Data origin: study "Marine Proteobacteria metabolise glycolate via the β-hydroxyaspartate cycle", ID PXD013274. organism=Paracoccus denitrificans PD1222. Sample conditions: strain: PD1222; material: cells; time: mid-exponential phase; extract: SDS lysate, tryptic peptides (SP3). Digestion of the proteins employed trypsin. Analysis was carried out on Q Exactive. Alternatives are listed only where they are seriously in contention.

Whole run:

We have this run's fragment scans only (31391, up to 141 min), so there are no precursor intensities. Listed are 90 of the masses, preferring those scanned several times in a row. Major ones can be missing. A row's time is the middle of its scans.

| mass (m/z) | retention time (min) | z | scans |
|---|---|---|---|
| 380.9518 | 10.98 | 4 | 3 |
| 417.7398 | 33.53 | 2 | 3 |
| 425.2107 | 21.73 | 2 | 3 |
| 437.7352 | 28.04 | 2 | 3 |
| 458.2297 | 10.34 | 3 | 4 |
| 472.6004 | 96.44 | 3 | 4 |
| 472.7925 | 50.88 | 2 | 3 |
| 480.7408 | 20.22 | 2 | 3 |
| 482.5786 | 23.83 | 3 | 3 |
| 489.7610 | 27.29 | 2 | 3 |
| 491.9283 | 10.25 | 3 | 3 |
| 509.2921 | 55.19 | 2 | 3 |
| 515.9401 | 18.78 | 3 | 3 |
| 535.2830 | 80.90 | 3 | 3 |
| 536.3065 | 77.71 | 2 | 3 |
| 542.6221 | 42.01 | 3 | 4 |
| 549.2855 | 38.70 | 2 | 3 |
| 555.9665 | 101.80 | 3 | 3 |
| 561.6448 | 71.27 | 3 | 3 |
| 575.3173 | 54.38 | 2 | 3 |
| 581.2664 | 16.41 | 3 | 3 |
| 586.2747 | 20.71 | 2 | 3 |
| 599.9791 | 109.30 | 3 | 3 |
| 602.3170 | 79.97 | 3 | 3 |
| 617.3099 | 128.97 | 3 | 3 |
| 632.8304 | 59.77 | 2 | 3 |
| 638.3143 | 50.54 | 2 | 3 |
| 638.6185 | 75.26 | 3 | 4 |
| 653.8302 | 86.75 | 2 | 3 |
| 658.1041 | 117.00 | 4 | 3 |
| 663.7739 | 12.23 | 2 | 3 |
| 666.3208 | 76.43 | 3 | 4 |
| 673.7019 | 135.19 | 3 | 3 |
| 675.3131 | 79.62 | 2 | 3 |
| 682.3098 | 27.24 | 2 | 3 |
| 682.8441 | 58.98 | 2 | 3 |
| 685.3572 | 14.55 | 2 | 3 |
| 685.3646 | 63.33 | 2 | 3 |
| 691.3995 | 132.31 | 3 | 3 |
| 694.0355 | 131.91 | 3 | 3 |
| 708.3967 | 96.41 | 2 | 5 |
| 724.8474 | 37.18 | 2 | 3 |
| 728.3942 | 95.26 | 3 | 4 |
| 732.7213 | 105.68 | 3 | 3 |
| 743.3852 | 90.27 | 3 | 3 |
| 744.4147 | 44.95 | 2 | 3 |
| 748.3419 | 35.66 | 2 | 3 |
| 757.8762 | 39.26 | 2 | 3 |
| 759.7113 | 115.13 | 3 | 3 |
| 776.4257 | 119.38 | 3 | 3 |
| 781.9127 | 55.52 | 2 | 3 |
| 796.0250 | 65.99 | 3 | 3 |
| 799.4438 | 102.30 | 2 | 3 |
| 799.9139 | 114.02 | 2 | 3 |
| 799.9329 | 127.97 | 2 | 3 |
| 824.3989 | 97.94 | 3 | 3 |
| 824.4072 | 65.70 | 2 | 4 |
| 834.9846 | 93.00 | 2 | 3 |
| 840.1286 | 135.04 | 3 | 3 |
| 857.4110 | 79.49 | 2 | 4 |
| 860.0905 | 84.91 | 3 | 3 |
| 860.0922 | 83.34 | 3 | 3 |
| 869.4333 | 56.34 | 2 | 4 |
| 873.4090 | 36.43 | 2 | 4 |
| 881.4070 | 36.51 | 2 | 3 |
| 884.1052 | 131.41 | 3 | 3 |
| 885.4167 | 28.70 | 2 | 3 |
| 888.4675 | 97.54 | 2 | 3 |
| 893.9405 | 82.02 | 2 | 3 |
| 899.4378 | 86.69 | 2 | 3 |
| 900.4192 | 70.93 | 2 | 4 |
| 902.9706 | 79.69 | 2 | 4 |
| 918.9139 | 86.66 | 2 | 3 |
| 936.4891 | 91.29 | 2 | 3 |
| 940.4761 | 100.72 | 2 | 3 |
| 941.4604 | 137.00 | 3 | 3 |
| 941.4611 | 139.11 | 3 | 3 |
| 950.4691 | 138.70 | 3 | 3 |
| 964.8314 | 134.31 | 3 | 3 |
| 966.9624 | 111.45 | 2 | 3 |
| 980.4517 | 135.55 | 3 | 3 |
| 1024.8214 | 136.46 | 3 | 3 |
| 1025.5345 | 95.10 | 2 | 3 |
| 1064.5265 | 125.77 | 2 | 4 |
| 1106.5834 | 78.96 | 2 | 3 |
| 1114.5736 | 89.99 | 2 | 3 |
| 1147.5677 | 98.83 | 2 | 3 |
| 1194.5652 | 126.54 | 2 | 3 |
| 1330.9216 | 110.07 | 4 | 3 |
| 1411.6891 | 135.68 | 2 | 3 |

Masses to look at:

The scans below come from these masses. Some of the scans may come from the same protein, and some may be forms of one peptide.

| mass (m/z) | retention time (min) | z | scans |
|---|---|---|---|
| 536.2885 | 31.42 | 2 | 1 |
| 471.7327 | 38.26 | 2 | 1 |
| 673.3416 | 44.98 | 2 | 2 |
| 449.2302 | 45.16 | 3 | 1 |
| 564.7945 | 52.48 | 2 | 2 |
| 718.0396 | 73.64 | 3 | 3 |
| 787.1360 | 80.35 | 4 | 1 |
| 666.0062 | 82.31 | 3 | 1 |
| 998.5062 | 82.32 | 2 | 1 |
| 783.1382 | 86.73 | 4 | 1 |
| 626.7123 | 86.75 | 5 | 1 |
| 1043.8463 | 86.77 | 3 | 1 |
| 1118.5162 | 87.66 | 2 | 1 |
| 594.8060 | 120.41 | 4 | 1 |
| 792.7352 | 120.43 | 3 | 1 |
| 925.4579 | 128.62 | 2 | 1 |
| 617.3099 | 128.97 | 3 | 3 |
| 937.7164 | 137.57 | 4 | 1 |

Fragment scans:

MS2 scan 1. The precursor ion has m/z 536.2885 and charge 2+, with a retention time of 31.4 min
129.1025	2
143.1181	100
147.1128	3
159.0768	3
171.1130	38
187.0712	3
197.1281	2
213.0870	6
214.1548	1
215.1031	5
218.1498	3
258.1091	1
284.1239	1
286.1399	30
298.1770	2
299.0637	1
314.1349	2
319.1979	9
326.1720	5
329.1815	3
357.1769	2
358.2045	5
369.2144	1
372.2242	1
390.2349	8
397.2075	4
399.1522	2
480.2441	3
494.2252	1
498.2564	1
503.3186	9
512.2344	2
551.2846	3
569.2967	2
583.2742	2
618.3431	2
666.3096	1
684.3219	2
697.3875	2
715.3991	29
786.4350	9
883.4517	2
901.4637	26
Proposed peptide: AVDAPDIATAK
Est. probability: 0.99
Explained peaks:
129.1025 y1-H2O
143.1181 a2
147.1128 y1
159.0768 DA-CO internal
171.1130 b2
187.0712 DA internal
213.0870 PD internal
215.1031 VD internal
218.1498 y2
284.1239 DAP internal
286.1399 b3
319.1979 y3
326.1720 PDI internal
329.1815 a4
357.1769 b4
358.2045 y7++
372.2242 y4-H2O
390.2349 y4
397.2075 APDI internal
399.1522 DAPD internal
498.2564 PDIAT internal
503.3186 y5
569.2967 PDIATA internal
618.3431 y6
697.3875 y7-H2O
715.3991 y7
786.4350 y8
883.4517 y9-H2O
901.4637 y9

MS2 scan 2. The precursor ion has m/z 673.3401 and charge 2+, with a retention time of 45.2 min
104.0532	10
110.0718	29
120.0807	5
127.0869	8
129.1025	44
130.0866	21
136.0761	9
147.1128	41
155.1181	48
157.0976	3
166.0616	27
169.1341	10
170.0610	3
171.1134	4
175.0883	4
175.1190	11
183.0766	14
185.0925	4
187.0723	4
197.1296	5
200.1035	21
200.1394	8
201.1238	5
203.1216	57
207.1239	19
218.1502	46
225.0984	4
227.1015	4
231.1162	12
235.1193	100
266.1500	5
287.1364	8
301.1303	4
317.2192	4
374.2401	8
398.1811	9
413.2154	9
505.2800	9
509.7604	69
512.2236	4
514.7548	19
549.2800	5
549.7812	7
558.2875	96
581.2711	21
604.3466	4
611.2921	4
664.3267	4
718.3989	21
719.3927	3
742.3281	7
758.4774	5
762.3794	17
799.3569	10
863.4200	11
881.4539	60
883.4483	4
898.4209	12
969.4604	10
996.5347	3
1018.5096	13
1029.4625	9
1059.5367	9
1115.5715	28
Proposed peptide: VMPHYNVMGVAK
Est. probability: 0.99
Explained peaks:
104.0532 Imm-M
110.0718 Imm-H
129.1025 y1-H2O
130.0866 y1-NH3
136.0761 Imm-Y
147.1128 y1
157.0976 GV internal
171.1134 VA internal
200.1394 y2-H2O
201.1238 y2-NH3
203.1216 a2
207.1239 PH-CO internal
218.1502 y2
231.1162 b2
235.1193 PH internal
301.1303 HY internal
317.2192 y3
374.2401 y4
398.1811 PHY internal
505.2800 y5
509.7604 y9++
512.2236 PHYN internal
558.2875 y10++
604.3466 y6
611.2921 PHYNV internal
718.3989 y7
742.3281 b6
881.4539 y8
1018.5096 y9
1029.4625 b9
1115.5715 y10

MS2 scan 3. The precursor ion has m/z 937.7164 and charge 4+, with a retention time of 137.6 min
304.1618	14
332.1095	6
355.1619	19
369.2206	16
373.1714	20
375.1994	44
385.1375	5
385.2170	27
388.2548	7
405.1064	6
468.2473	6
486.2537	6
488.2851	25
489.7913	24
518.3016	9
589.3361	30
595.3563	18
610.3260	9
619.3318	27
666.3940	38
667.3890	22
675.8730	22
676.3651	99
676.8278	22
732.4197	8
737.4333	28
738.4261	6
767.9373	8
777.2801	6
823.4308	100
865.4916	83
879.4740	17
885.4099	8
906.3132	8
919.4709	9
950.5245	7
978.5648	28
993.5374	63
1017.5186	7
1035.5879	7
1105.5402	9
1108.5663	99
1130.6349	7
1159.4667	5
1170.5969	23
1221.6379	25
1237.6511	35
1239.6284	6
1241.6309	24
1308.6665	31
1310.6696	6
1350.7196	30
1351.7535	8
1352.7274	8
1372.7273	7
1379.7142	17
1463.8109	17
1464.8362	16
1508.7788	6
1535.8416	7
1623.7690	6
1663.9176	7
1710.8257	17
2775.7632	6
Proposed peptide: RVEPLAAQIGSDLLAEC(+57.02)DVSDEASIDGLFSTIAER
Est. probability: 0.99
Explained peaks:
304.1618 y2
332.1095 SDE internal
369.2206 b7++
373.1714 IGSD internal
375.1994 y3
385.2170 b3
405.1064 EC(+57.02)D internal
488.2851 y4
489.7913 b9++
518.3016 b10++
589.3361 y5
595.3563 b5
610.3260 b12-H2O++
619.3318 b12++
666.3940 b6
675.8730 b13++
676.3651 y6
732.4197 b14++
737.4333 b7
767.9373 b15++
823.4308 y7
865.4916 b8
919.4709 y8-NH3
978.5648 b9
993.5374 y9
1035.5879 b10
1108.5663 y10
1221.6379 y11
1237.6511 b12
1308.6665 y12
1350.7196 b13
1379.7142 y13
1463.8109 b14
1508.7788 y14
1623.7690 y15
1663.9176 b16
1710.8257 y16

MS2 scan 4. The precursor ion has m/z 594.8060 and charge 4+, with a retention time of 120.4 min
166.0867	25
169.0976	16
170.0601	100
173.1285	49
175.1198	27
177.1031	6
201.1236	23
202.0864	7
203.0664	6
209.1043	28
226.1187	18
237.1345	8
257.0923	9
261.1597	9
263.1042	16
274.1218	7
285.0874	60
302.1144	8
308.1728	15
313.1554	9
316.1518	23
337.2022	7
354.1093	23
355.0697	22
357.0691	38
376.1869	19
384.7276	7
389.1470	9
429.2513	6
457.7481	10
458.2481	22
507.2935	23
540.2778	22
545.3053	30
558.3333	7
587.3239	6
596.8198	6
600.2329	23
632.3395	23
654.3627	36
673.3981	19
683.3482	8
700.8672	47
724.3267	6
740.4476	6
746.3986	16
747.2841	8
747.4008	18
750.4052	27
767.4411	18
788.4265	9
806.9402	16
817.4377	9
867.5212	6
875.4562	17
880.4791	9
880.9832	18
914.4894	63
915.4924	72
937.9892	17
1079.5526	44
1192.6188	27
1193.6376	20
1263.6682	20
Proposed peptide: WDSLDFIVHAIGFSDKEQLR
Est. probability: 0.99
Explained peaks:
175.1198 y1
274.1218 a2
302.1144 b2
308.1728 VHA internal
316.1518 DSL internal
337.2022 y5++
376.1869 LDF internal
389.1470 b3
540.2778 y9++
545.3053 y4
587.3239 y15+++
596.8198 y10++
632.3395 y11++
673.3981 y5
700.8672 y12++
750.4052 y13++
788.4265 y6
806.9402 y14++
875.4562 y7
880.4791 y15++
880.9832 y15++ 13C
937.9892 y16++
1079.5526 y9
1192.6188 y10
1263.6682 y11

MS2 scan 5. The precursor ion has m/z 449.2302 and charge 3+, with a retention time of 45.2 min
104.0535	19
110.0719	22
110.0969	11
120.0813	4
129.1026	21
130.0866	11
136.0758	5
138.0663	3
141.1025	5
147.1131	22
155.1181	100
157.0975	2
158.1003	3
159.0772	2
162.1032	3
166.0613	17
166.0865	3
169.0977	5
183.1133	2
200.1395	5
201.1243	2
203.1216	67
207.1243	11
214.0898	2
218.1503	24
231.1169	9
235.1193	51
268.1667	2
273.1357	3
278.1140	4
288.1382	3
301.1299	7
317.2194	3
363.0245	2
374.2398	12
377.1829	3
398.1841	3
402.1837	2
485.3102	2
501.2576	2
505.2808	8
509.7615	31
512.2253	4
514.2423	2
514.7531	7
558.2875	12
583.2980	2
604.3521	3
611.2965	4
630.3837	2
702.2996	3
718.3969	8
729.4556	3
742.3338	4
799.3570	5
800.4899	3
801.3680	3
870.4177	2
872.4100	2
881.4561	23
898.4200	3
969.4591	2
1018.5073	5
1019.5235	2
The same neutral mass as scan 2, at another charge and at about the same time. Shared peaks include scan 2's y4, y5, y6, y7, y8, y9, y9++ and y10++.
Proposed peptide: VMPHYNVMGVAK
Est. probability: 0.99
Explained peaks:
104.0535 Imm-M
110.0719 Imm-H
129.1026 y1-H2O
130.0866 y1-NH3
136.0758 Imm-Y
147.1131 y1
157.0975 GV internal
200.1395 y2-H2O
201.1243 y2-NH3
203.1216 a2
207.1243 PH-CO internal
218.1503 y2
231.1169 b2
235.1193 PH internal
273.1357 HY-CO internal
278.1140 YN internal
288.1382 VMG internal
301.1299 HY internal
317.2194 y3
374.2398 y4
377.1829 YNV internal
398.1841 PHY internal
402.1837 NVMG internal
505.2808 y5
509.7615 y9++
512.2253 PHYN internal
514.2423 HYNV internal
558.2875 y10++
604.3521 y6
611.2965 PHYNV internal
718.3969 y7
742.3338 b6
881.4561 y8
1018.5073 y9

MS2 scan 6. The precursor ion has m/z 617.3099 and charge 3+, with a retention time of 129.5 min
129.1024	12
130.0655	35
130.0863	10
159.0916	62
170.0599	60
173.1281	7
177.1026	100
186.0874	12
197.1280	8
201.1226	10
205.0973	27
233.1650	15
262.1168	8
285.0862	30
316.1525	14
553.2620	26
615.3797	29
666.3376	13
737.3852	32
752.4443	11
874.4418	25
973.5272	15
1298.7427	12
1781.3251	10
Relative to scan 4, the neutral mass is about 526.29 Da lighter. Moved by the same mass: scan 4's y9 to 553.2620 (y5 here), y10 to 666.3376 (y6 here), y11 to 737.3852 (y7 here).
Proposed peptide: WDSLDFIVHAIGFSDK
Est. probability: 0.90
Explained peaks:
129.1024 y1-H2O
130.0863 y1-NH3
159.0916 Imm-W
316.1525 DSL internal
553.2620 y5
666.3376 y6
737.3852 y7
874.4418 y8

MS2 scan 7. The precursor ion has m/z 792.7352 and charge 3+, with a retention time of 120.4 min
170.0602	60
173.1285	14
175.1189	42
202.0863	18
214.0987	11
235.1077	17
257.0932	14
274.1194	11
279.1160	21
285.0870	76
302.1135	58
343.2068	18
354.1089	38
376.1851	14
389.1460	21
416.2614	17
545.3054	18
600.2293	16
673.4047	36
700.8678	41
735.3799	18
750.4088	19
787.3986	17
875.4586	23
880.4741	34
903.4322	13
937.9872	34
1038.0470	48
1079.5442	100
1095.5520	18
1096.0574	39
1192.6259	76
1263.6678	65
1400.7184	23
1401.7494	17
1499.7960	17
Same neutral mass as scan 4, in a different charge state and at about the same time. The peaks in common include scan 4's y7, y9, y10, y11, y12++, y13++, y15++ and y16++.
Proposed peptide: WDSLDFIVHAIGFSDKEQLR
Est. probability: 0.99
Explained peaks:
175.1189 y1
235.1077 FS internal
274.1194 a2
302.1135 b2
376.1851 LDF internal
389.1460 b3
416.2614 y3
545.3054 y4
673.4047 y5
700.8678 y12++
750.4088 y13++
875.4586 y7
880.4741 y15++
937.9872 y16++
1038.0470 y18++
1079.5442 y9
1095.5520 y19++
1096.0574 y19++ 13C
1192.6259 y10
1263.6678 y11
1400.7184 y12
1499.7960 y13

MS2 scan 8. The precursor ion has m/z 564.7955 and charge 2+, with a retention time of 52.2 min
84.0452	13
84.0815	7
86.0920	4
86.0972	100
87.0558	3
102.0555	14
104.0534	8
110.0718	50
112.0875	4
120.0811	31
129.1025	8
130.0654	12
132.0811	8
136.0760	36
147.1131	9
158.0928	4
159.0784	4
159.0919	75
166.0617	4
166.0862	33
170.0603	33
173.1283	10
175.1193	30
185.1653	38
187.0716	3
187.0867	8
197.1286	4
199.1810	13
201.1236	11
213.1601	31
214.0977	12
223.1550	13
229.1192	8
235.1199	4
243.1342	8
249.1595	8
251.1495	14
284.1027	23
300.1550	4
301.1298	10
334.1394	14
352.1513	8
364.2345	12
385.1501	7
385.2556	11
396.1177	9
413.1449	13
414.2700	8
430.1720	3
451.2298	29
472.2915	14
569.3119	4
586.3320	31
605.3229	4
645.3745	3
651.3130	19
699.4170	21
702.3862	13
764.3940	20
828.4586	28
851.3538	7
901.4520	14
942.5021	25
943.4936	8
Proposed peptide: WNELNSPLR
Est. probability: 0.99
Explained peaks:
84.0452 Imm-E-H2O
86.0972 Imm-L/I
87.0558 Imm-N
102.0555 Imm-E
112.0875 Imm-R-NH3
158.0928 y1-NH3
159.0919 Imm-W
175.1193 y1
284.1027 b2-NH3
301.1298 b2
385.2556 y3
413.1449 b3-NH3
430.1720 b3
472.2915 y4
586.3320 y5
699.4170 y6
828.4586 y7
942.5021 y8

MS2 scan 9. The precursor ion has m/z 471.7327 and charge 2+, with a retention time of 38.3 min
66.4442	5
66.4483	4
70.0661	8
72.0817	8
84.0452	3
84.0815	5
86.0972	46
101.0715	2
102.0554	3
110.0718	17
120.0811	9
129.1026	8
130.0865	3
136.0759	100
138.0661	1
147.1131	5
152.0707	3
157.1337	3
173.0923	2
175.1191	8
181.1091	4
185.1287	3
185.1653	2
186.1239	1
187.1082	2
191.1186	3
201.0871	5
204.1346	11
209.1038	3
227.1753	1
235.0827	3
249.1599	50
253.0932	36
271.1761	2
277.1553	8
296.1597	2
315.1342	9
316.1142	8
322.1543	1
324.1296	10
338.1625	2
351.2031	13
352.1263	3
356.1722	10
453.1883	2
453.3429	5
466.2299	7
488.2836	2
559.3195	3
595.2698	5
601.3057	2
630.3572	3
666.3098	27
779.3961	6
Proposed peptide: YLAEDFGK
Est. probability: 0.99
Explained peaks:
84.0452 Imm-E-H2O
84.0815 Imm-K-NH3
86.0972 Imm-L/I
102.0554 Imm-E
120.0811 Imm-F
129.1026 y1-H2O
130.0865 y1-NH3
136.0759 Imm-Y
147.1131 y1
157.1337 LA-CO internal
173.0923 AE-CO internal
185.1287 LA internal
186.1239 y2-H2O
187.1082 y2-NH3
201.0871 AE internal
204.1346 y2
249.1599 a2
277.1553 b2
316.1142 AED internal
351.2031 y3
466.2299 y4
595.2698 y5
666.3098 y6
779.3961 y7

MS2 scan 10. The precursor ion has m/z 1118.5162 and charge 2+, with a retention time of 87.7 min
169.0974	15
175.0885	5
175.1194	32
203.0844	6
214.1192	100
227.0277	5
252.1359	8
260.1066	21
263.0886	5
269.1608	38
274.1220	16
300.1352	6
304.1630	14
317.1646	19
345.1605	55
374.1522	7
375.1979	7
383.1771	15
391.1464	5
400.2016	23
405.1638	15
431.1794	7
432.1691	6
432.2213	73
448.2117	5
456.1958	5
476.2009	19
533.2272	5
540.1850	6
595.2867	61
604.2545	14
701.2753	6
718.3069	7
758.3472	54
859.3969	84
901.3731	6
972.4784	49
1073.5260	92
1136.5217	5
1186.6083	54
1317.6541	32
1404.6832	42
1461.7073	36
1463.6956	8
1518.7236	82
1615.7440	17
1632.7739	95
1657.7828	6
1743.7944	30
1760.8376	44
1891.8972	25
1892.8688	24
Proposed peptide: AAAMMQNGGSMLTLTYYGAER
Est. probability: 0.99
Explained peaks:
175.0885 AM-CO internal
175.1194 y1
203.0844 AM internal
214.1192 b3
260.1066 MQ internal
263.0886 MM internal
274.1220 AAM internal
304.1630 y2
317.1646 a4
345.1605 b4
374.1522 MQN internal
375.1979 y3
391.1464 MMQ internal
405.1638 AAMM internal
432.2213 y4
476.2009 b5
595.2867 y5
604.2545 b6
701.2753 b7-NH3
718.3069 b7
758.3472 y6
859.3969 y7
901.3731 b10-H2O
972.4784 y8
1073.5260 y9
1186.6083 y10
1317.6541 y11
1404.6832 y12
1461.7073 y13
1518.7236 y14
1615.7440 y15-NH3
1632.7739 y15
1743.7944 y16-NH3
1760.8376 y16
1891.8972 y17

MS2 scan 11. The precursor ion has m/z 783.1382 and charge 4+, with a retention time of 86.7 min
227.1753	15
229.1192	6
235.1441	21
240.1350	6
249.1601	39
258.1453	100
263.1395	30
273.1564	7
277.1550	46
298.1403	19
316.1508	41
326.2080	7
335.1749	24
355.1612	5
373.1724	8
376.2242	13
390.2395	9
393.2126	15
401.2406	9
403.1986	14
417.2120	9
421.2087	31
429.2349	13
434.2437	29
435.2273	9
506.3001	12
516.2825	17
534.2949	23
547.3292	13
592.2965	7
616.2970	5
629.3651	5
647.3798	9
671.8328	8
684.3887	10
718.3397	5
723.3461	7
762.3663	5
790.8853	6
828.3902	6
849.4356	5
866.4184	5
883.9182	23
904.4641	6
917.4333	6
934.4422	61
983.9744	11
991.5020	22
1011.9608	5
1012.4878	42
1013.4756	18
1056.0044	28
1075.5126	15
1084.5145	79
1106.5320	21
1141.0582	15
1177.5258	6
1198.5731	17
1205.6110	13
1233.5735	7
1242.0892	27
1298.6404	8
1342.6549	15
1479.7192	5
Proposed peptide: SAVYLLSDLGSGVTGETHHVDSGYHIVGMK
Est. probability: 0.99
Explained peaks:
227.1753 LL internal
229.1192 DL internal
235.1441 VY-CO internal
240.1350 b3-H2O
249.1601 YL-CO internal
258.1453 b3
263.1395 VY internal
277.1550 YL internal
298.1403 LSD-H2O internal
316.1508 LSD internal
335.1749 y3
373.1724 SDLG internal
376.2242 VYL internal
390.2395 YLL internal
393.2126 a4
403.1986 b4-H2O
417.2120 y4-NH3
421.2087 b4
429.2349 LLSD internal
434.2437 y4
506.3001 a5
516.2825 b5-H2O
534.2949 b5
547.3292 y5
629.3651 b6-H2O
647.3798 b6
671.8328 y12++
684.3887 y6
723.3461 y21+++
790.8853 y14++
828.3902 y24+++
849.4356 b8
883.9182 y16++
904.4641 y8
934.4422 y17++
983.9744 y18++
991.5020 y9
1056.0044 y20++
1075.5126 y21-H2O++
1084.5145 y21++
1106.5320 y10
1141.0582 y22++
1198.5731 y23++
1205.6110 y11
1233.5735 y24-NH3++
1242.0892 y24++
1298.6404 y25++
1342.6549 y12
1479.7192 y13

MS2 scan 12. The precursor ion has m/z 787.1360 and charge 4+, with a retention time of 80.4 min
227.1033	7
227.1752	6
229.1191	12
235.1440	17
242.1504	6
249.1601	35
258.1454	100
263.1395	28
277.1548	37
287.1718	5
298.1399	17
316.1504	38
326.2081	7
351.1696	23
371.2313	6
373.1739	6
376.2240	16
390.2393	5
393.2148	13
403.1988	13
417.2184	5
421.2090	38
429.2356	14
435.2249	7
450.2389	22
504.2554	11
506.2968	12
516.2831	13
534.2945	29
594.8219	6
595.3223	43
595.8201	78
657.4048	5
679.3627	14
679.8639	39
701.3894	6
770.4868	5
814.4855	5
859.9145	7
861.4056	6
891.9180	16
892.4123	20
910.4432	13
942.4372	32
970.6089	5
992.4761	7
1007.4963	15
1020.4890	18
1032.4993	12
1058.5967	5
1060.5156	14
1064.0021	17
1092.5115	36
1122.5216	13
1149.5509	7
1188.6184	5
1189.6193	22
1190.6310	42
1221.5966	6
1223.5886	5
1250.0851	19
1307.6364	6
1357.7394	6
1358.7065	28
Against scan 11, this peptide measures about 15.99 Da heavier. Shared peaks include scan 11's b3, b4 and b5. Moved by the same mass: that scan's y3 to 351.1696, y4 to 450.2389, y9 to 1007.4963, y10 to 1122.5216, y11 to 1221.5966.
Proposed peptide: SAVYLLSDLGSGVTGETHHVDSGYHIVGM(+15.99)K
Est. probability: 0.99
Explained peaks:
258.1454 b3
287.1718 y3-CH4SO
298.1399 LSD-H2O internal
316.1504 LSD internal
351.1696 y3
373.1739 SDLG internal
376.2240 VYL internal
390.2393 YLL internal
393.2148 a4
403.1988 b4-H2O
417.2184 IVGM(+15.99) internal
421.2090 b4
429.2356 LLSD internal
450.2389 y4
504.2554 y9++
506.2968 a5
516.2831 b5-H2O
534.2945 b5
859.9145 y16-CH4SO++
891.9180 y16++
892.4123 y16++ 13C
910.4432 y17-CH4SO++
942.4372 y17++
1007.4963 y9
1020.4890 y19++
1060.5156 y21-CH4SO++
1064.0021 y20++
1092.5115 y21++
1122.5216 y10
1221.5966 y11
1223.5886 b24++
1250.0851 y24++

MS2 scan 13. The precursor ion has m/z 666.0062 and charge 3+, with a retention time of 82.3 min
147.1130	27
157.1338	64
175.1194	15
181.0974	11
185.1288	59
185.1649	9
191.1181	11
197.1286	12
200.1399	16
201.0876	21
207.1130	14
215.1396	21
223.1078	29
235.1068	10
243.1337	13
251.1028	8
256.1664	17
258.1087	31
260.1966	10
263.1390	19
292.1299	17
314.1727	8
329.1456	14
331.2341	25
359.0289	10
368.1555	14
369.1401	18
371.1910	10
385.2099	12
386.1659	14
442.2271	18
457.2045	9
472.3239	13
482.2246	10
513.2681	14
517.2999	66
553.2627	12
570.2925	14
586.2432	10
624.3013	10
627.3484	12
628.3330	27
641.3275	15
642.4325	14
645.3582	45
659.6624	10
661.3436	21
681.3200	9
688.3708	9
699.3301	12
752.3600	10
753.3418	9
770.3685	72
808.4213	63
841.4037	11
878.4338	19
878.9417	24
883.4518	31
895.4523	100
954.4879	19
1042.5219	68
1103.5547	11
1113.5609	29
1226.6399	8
Proposed peptide: ALAEQGAELAFSYQGEALK
Est. probability: 0.99
Explained peaks:
147.1130 y1
157.1338 a2
185.1288 b2
201.0876 AE internal
207.1130 FS-CO internal
215.1396 EL-CO internal
223.1078 SY-CO internal
235.1068 FS internal
243.1337 EL internal
251.1028 SY internal
256.1664 b3
258.1087 EQ internal
260.1966 y2
292.1299 YQ internal
314.1727 LAE internal
329.1456 AEQ internal
331.2341 y3
371.1910 GAEL internal
385.2099 b4
386.1659 AEQG internal
442.2271 LAEQ internal
513.2681 b5
517.2999 y5
553.2627 b6-NH3
570.2925 b6
624.3013 b7-NH3
627.3484 y6-H2O
628.3330 y6-NH3
641.3275 b7
645.3582 y6
752.3600 b8-H2O
753.3418 b8-NH3
770.3685 b8
808.4213 y7
878.4338 y8-NH3
883.4518 b9
895.4523 y8
954.4879 b10
1042.5219 y9
1113.5609 y10
1226.6399 y11

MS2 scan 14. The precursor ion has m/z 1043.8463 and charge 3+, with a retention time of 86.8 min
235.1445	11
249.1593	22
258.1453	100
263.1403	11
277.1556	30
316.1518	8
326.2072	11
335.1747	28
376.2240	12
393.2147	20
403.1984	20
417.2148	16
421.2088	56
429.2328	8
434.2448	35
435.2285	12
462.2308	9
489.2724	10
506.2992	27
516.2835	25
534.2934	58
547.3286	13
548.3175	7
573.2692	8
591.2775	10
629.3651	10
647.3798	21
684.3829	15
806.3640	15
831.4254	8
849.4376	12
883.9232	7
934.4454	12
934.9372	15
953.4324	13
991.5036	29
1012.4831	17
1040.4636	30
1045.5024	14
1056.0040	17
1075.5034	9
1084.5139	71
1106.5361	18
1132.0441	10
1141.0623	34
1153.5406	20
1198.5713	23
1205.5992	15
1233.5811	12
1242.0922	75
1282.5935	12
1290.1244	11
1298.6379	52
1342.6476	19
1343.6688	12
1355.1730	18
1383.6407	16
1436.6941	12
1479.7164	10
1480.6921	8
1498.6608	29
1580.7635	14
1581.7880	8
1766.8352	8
Same neutral mass as scan 11, at another charge and at about the same time. Shared peaks include scan 11's y16++, y17++, y20++, y21++, y22++, y23++, y24++ and y25++.
Proposed peptide: SAVYLLSDLGSGVTGETHHVDSGYHIVGMK
Est. probability: 0.99
Explained peaks:
235.1445 VY-CO internal
249.1593 YL-CO internal
258.1453 b3
263.1403 VY internal
277.1556 YL internal
316.1518 LSD internal
335.1747 y3
376.2240 VYL internal
393.2147 a4
403.1984 b4-H2O
417.2148 y4-NH3
421.2088 b4
429.2328 LLSD internal
434.2448 y4
506.2992 a5
516.2835 b5-H2O
534.2934 b5
547.3286 y5
629.3651 b6-H2O
647.3798 b6
684.3829 y6
831.4254 b8-H2O
849.4376 b8
883.9232 y16++
934.4454 y17++
991.5036 y9
1012.4831 y19++
1056.0040 y20++
1075.5034 y21-H2O++
1084.5139 y21++
1106.5361 y10
1132.0441 y22-H2O++
1141.0623 y22++
1198.5713 y23++
1205.5992 y11
1233.5811 y24-NH3++
1242.0922 y24++
1290.1244 y25-NH3++
1298.6379 y25++
1342.6476 y12
1355.1730 y26++
1436.6941 y27++
1479.7164 y13
1580.7635 y14
1766.8352 y16

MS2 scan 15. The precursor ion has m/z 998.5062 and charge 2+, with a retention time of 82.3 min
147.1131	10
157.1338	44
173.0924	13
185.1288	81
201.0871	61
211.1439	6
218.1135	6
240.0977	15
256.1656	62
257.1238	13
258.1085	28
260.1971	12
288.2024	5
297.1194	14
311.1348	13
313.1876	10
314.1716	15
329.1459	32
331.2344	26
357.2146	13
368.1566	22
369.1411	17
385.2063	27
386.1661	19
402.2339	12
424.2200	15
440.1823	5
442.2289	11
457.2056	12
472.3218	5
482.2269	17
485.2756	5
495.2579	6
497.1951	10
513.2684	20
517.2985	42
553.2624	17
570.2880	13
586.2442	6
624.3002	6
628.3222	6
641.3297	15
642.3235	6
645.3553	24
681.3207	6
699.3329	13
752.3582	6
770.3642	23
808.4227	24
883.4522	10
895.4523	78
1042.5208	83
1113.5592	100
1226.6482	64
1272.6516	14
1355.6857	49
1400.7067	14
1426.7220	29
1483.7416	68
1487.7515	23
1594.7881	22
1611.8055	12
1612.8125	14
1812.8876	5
Same neutral mass as scan 13, in a different charge state and at about the same time. The peaks in common include scan 13's y3, y5, y6, y7, y8, y9, y10 and y11.
Proposed peptide: ALAEQGAELAFSYQGEALK
Est. probability: 0.99
Explained peaks:
147.1131 y1
157.1338 a2
173.0924 AE-CO internal
185.1288 b2
201.0871 AE internal
240.0977 EQ-H2O internal
256.1656 b3
257.1238 QGA internal
258.1085 EQ internal
260.1971 y2
311.1348 AEQ-H2O internal
314.1716 LAE internal
329.1459 AEQ internal
331.2344 y3
357.2146 a4
385.2063 b4
386.1661 AEQG internal
442.2289 LAEQ internal
485.2756 a5
495.2579 b5-H2O
513.2684 b5
517.2985 y5
553.2624 b6-NH3
570.2880 b6
624.3002 b7-NH3
641.3297 b7
645.3553 y6
752.3582 b8-H2O
770.3642 b8
808.4227 y7
883.4522 b9
895.4523 y8
1042.5208 y9
1113.5592 y10
1226.6482 y11
1355.6857 y12
1426.7220 y13
1483.7416 y14
1594.7881 y15-NH3
1611.8055 y15
1612.8125 y15 13C

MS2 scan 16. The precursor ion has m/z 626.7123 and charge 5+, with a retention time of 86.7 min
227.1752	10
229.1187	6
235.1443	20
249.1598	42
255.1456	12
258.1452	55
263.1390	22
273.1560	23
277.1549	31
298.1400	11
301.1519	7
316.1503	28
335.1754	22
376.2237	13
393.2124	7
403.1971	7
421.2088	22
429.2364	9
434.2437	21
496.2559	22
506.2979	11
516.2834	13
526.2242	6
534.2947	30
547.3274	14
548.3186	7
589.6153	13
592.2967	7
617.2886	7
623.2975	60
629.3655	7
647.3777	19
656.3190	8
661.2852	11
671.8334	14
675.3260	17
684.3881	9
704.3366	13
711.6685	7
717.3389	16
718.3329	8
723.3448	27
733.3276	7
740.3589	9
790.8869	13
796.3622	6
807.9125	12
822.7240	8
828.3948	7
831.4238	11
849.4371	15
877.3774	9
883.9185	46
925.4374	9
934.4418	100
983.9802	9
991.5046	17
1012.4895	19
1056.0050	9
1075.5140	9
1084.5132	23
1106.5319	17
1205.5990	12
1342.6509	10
The same neutral mass as scan 11, in a different charge state and at about the same time. The peaks in common include that scan's y14++, y16++, y17++, y18++, y20++, y21++, y21+++ and y24+++.
Proposed peptide: SAVYLLSDLGSGVTGETHHVDSGYHIVGMK
Est. probability: 0.99
Explained peaks:
227.1752 LL internal
229.1187 DL internal
235.1443 VY-CO internal
249.1598 YL-CO internal
258.1452 b3
263.1390 VY internal
277.1549 YL internal
298.1400 LSD-H2O internal
301.1519 GSGV internal
316.1503 LSD internal
335.1754 y3
376.2237 VYL internal
393.2124 a4
403.1971 b4-H2O
421.2088 b4
429.2364 LLSD internal
434.2437 y4
496.2559 y9++
506.2979 a5
516.2834 b5-H2O
534.2947 b5
547.3274 y5
589.6153 y16+++
623.2975 y17+++
629.3655 b6-H2O
647.3777 b6
656.3190 y18+++
671.8334 y12++
675.3260 y19+++
684.3881 y6
704.3366 y20+++
723.3448 y21+++
740.3589 y13++
790.8869 y14++
828.3948 y24+++
831.4238 b8-H2O
849.4371 b8
883.9185 y16++
925.4374 y17-H2O++
934.4418 y17++
983.9802 y18++
991.5046 y9
1056.0050 y20++
1075.5140 y21-H2O++
1084.5132 y21++
1106.5319 y10
1205.5990 y11
1342.6509 y12

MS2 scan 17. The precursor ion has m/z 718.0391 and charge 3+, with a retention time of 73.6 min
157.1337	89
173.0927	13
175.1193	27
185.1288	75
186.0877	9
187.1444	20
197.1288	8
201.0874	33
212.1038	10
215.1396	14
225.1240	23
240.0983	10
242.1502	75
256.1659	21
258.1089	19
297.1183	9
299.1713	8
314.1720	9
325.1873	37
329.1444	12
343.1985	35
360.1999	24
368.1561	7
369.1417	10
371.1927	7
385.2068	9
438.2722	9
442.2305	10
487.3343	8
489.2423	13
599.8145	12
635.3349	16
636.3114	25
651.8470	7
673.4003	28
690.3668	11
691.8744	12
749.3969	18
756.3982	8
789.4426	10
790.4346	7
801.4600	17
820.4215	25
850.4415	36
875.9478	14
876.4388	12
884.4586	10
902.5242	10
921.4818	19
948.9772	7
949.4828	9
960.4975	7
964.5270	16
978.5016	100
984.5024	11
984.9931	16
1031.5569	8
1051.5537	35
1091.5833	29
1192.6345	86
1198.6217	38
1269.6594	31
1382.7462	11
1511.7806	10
Relative to scan 15, this peptide measures about 156.10 Da heavier. Shared peaks include scan 15's b2, b3 and b4. Moved by the same mass: scan 15's y3 to 487.3343 (y4 here), y5 to 673.4003 (y6 here), y6 to 801.4600 (y7 here), y7 to 964.5270 (y8 here), y8 to 1051.5537 (y9 here).
Proposed peptide: ALAEQGAELAFSYQGEALKR
Est. probability: 0.99
Explained peaks:
157.1337 a2
175.1193 y1
185.1288 b2
240.0983 GAE-H2O internal
256.1659 b3
258.1089 GAE internal
314.1720 LAE internal
329.1444 AEQ internal
371.1927 GAEL internal
385.2068 b4
442.2305 LAEQ internal
487.3343 y4
599.8145 y10++
635.3349 y11++
673.4003 y6
691.8744 y12++
756.3982 y13++
801.4600 y7
820.4215 y15++
875.9478 y16-NH3++
884.4586 y16++
948.9772 y17++
949.4828 y17++ 13C
964.5270 y8
984.5024 y18++
1051.5537 y9
1198.6217 y10
1269.6594 y11
1382.7462 y12
1511.7806 y13
Further peaks fit a co-eluting peptide: LQTLGATIFEGQR, 2+, precursor 717.39. Ions: b2 242.1502, b3 343.1985, y3 360.1999, y4 489.2423, y5 636.3114, y6 749.3969, y7 850.4415, y8 921.4818, y9 978.5016, y10 1091.5833, y11 1192.6345

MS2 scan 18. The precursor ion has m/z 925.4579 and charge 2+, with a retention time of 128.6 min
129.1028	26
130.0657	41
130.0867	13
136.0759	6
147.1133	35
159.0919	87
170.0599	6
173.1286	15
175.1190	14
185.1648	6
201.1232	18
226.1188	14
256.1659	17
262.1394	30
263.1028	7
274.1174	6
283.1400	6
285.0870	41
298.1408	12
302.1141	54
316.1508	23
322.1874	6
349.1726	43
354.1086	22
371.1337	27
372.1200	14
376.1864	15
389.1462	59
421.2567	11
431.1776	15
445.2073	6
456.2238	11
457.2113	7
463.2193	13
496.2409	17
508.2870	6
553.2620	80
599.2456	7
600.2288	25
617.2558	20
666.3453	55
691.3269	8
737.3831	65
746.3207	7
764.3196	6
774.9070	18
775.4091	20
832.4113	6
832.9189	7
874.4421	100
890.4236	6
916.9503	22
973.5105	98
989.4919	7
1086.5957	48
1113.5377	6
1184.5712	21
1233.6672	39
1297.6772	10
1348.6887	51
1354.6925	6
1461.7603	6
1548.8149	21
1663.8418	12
Same neutral mass as scan 6, in a different charge state. Shared peaks include scan 6's y5, y6, y7 and y8.
Proposed peptide: WDSLDFIVHAIGFSDK
Est. probability: 0.99
Explained peaks:
129.1028 y1-H2O
130.0867 y1-NH3
147.1133 y1
159.0919 Imm-W
173.1286 SL-CO internal
201.1232 SL internal
262.1394 y2
263.1028 DF internal
274.1174 a2
298.1408 DSL-H2O internal
302.1141 b2
316.1508 DSL internal
322.1874 HAI internal
349.1726 y3
371.1337 b3-H2O
376.1864 LDF internal
389.1462 b3
421.2567 IVHA internal
431.1776 DSLD internal
463.2193 SLDF internal
496.2409 y4
553.2620 y5
599.2456 b5-H2O
617.2558 b5
666.3453 y6
737.3831 y7
746.3207 b6-H2O
764.3196 b6
774.9070 y14++
775.4091 y14++ 13C
832.4113 y15++
832.9189 y15++ 13C
874.4421 y8
916.9503 parent-NH3++
973.5105 y9
1086.5957 y10
1113.5377 b9
1184.5712 b10
1233.6672 y11
1348.6887 y12
1354.6925 b12
1461.7603 y13
1548.8149 y14
1663.8418 y15

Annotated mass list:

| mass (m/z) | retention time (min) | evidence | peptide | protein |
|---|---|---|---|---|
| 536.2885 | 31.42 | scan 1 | AVDAPDIATAK | Enoyl-[acyl-carrier-protein] reductase [NADH] (A1B0C5) |
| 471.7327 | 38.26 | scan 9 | YLAEDFGK | Enoyl-[acyl-carrier-protein] reductase [NADH] (A1B0C5) |
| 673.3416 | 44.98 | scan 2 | VMPHYNVMGVAK | Enoyl-[acyl-carrier-protein] reductase [NADH] (A1B0C5) |
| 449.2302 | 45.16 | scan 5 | VMPHYNVMGVAK | Enoyl-[acyl-carrier-protein] reductase [NADH] (A1B0C5) |
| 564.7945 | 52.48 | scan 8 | WNELNSPLR | Enoyl-[acyl-carrier-protein] reductase [NADH] (A1B0C5) |
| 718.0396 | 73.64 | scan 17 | ALAEQGAELAFSYQGEALKR | Enoyl-[acyl-carrier-protein] reductase [NADH] (A1B0C5) |
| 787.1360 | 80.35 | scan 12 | SAVYLLSDLGSGVTGETHHVDSGYHIVGM(+15.99)K | Enoyl-[acyl-carrier-protein] reductase [NADH] (A1B0C5) |
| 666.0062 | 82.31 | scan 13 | ALAEQGAELAFSYQGEALK | Enoyl-[acyl-carrier-protein] reductase [NADH] (A1B0C5) |
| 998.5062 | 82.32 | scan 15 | ALAEQGAELAFSYQGEALK | Enoyl-[acyl-carrier-protein] reductase [NADH] (A1B0C5) |
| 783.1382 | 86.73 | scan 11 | SAVYLLSDLGSGVTGETHHVDSGYHIVGMK | Enoyl-[acyl-carrier-protein] reductase [NADH] (A1B0C5) |
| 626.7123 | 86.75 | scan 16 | SAVYLLSDLGSGVTGETHHVDSGYHIVGMK | Enoyl-[acyl-carrier-protein] reductase [NADH] (A1B0C5) |
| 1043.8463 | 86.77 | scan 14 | SAVYLLSDLGSGVTGETHHVDSGYHIVGMK | Enoyl-[acyl-carrier-protein] reductase [NADH] (A1B0C5) |
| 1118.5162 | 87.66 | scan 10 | AAAMMQNGGSMLTLTYYGAER | Enoyl-[acyl-carrier-protein] reductase [NADH] (A1B0C5) |
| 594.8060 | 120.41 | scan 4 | WDSLDFIVHAIGFSDKEQLR | Enoyl-[acyl-carrier-protein] reductase [NADH] (A1B0C5) |
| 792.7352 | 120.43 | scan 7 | WDSLDFIVHAIGFSDKEQLR | Enoyl-[acyl-carrier-protein] reductase [NADH] (A1B0C5) |
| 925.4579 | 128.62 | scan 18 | WDSLDFIVHAIGFSDK | Enoyl-[acyl-carrier-protein] reductase [NADH] (A1B0C5) |
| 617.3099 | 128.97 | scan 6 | WDSLDFIVHAIGFSDK | Enoyl-[acyl-carrier-protein] reductase [NADH] (A1B0C5) |
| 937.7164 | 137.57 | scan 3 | RVEPLAAQIGSDLLAEC(+57.02)DVSDEASIDGLFSTIAER | Enoyl-[acyl-carrier-protein] reductase [NADH] (A1B0C5) |

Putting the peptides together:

- Scans 1, 2, 3, 4, 5, 6, 7, 8, 9, 10, 11, 12, 13, 14, 15, 16, 17 and 18: 11 peptides of Enoyl-[acyl-carrier-protein] reductase [NADH] (Pden_0857, A1B0C5). These scans cover residues 33-107, 136-168, 177-184, 214-222 and 233-273 of its 275 residues.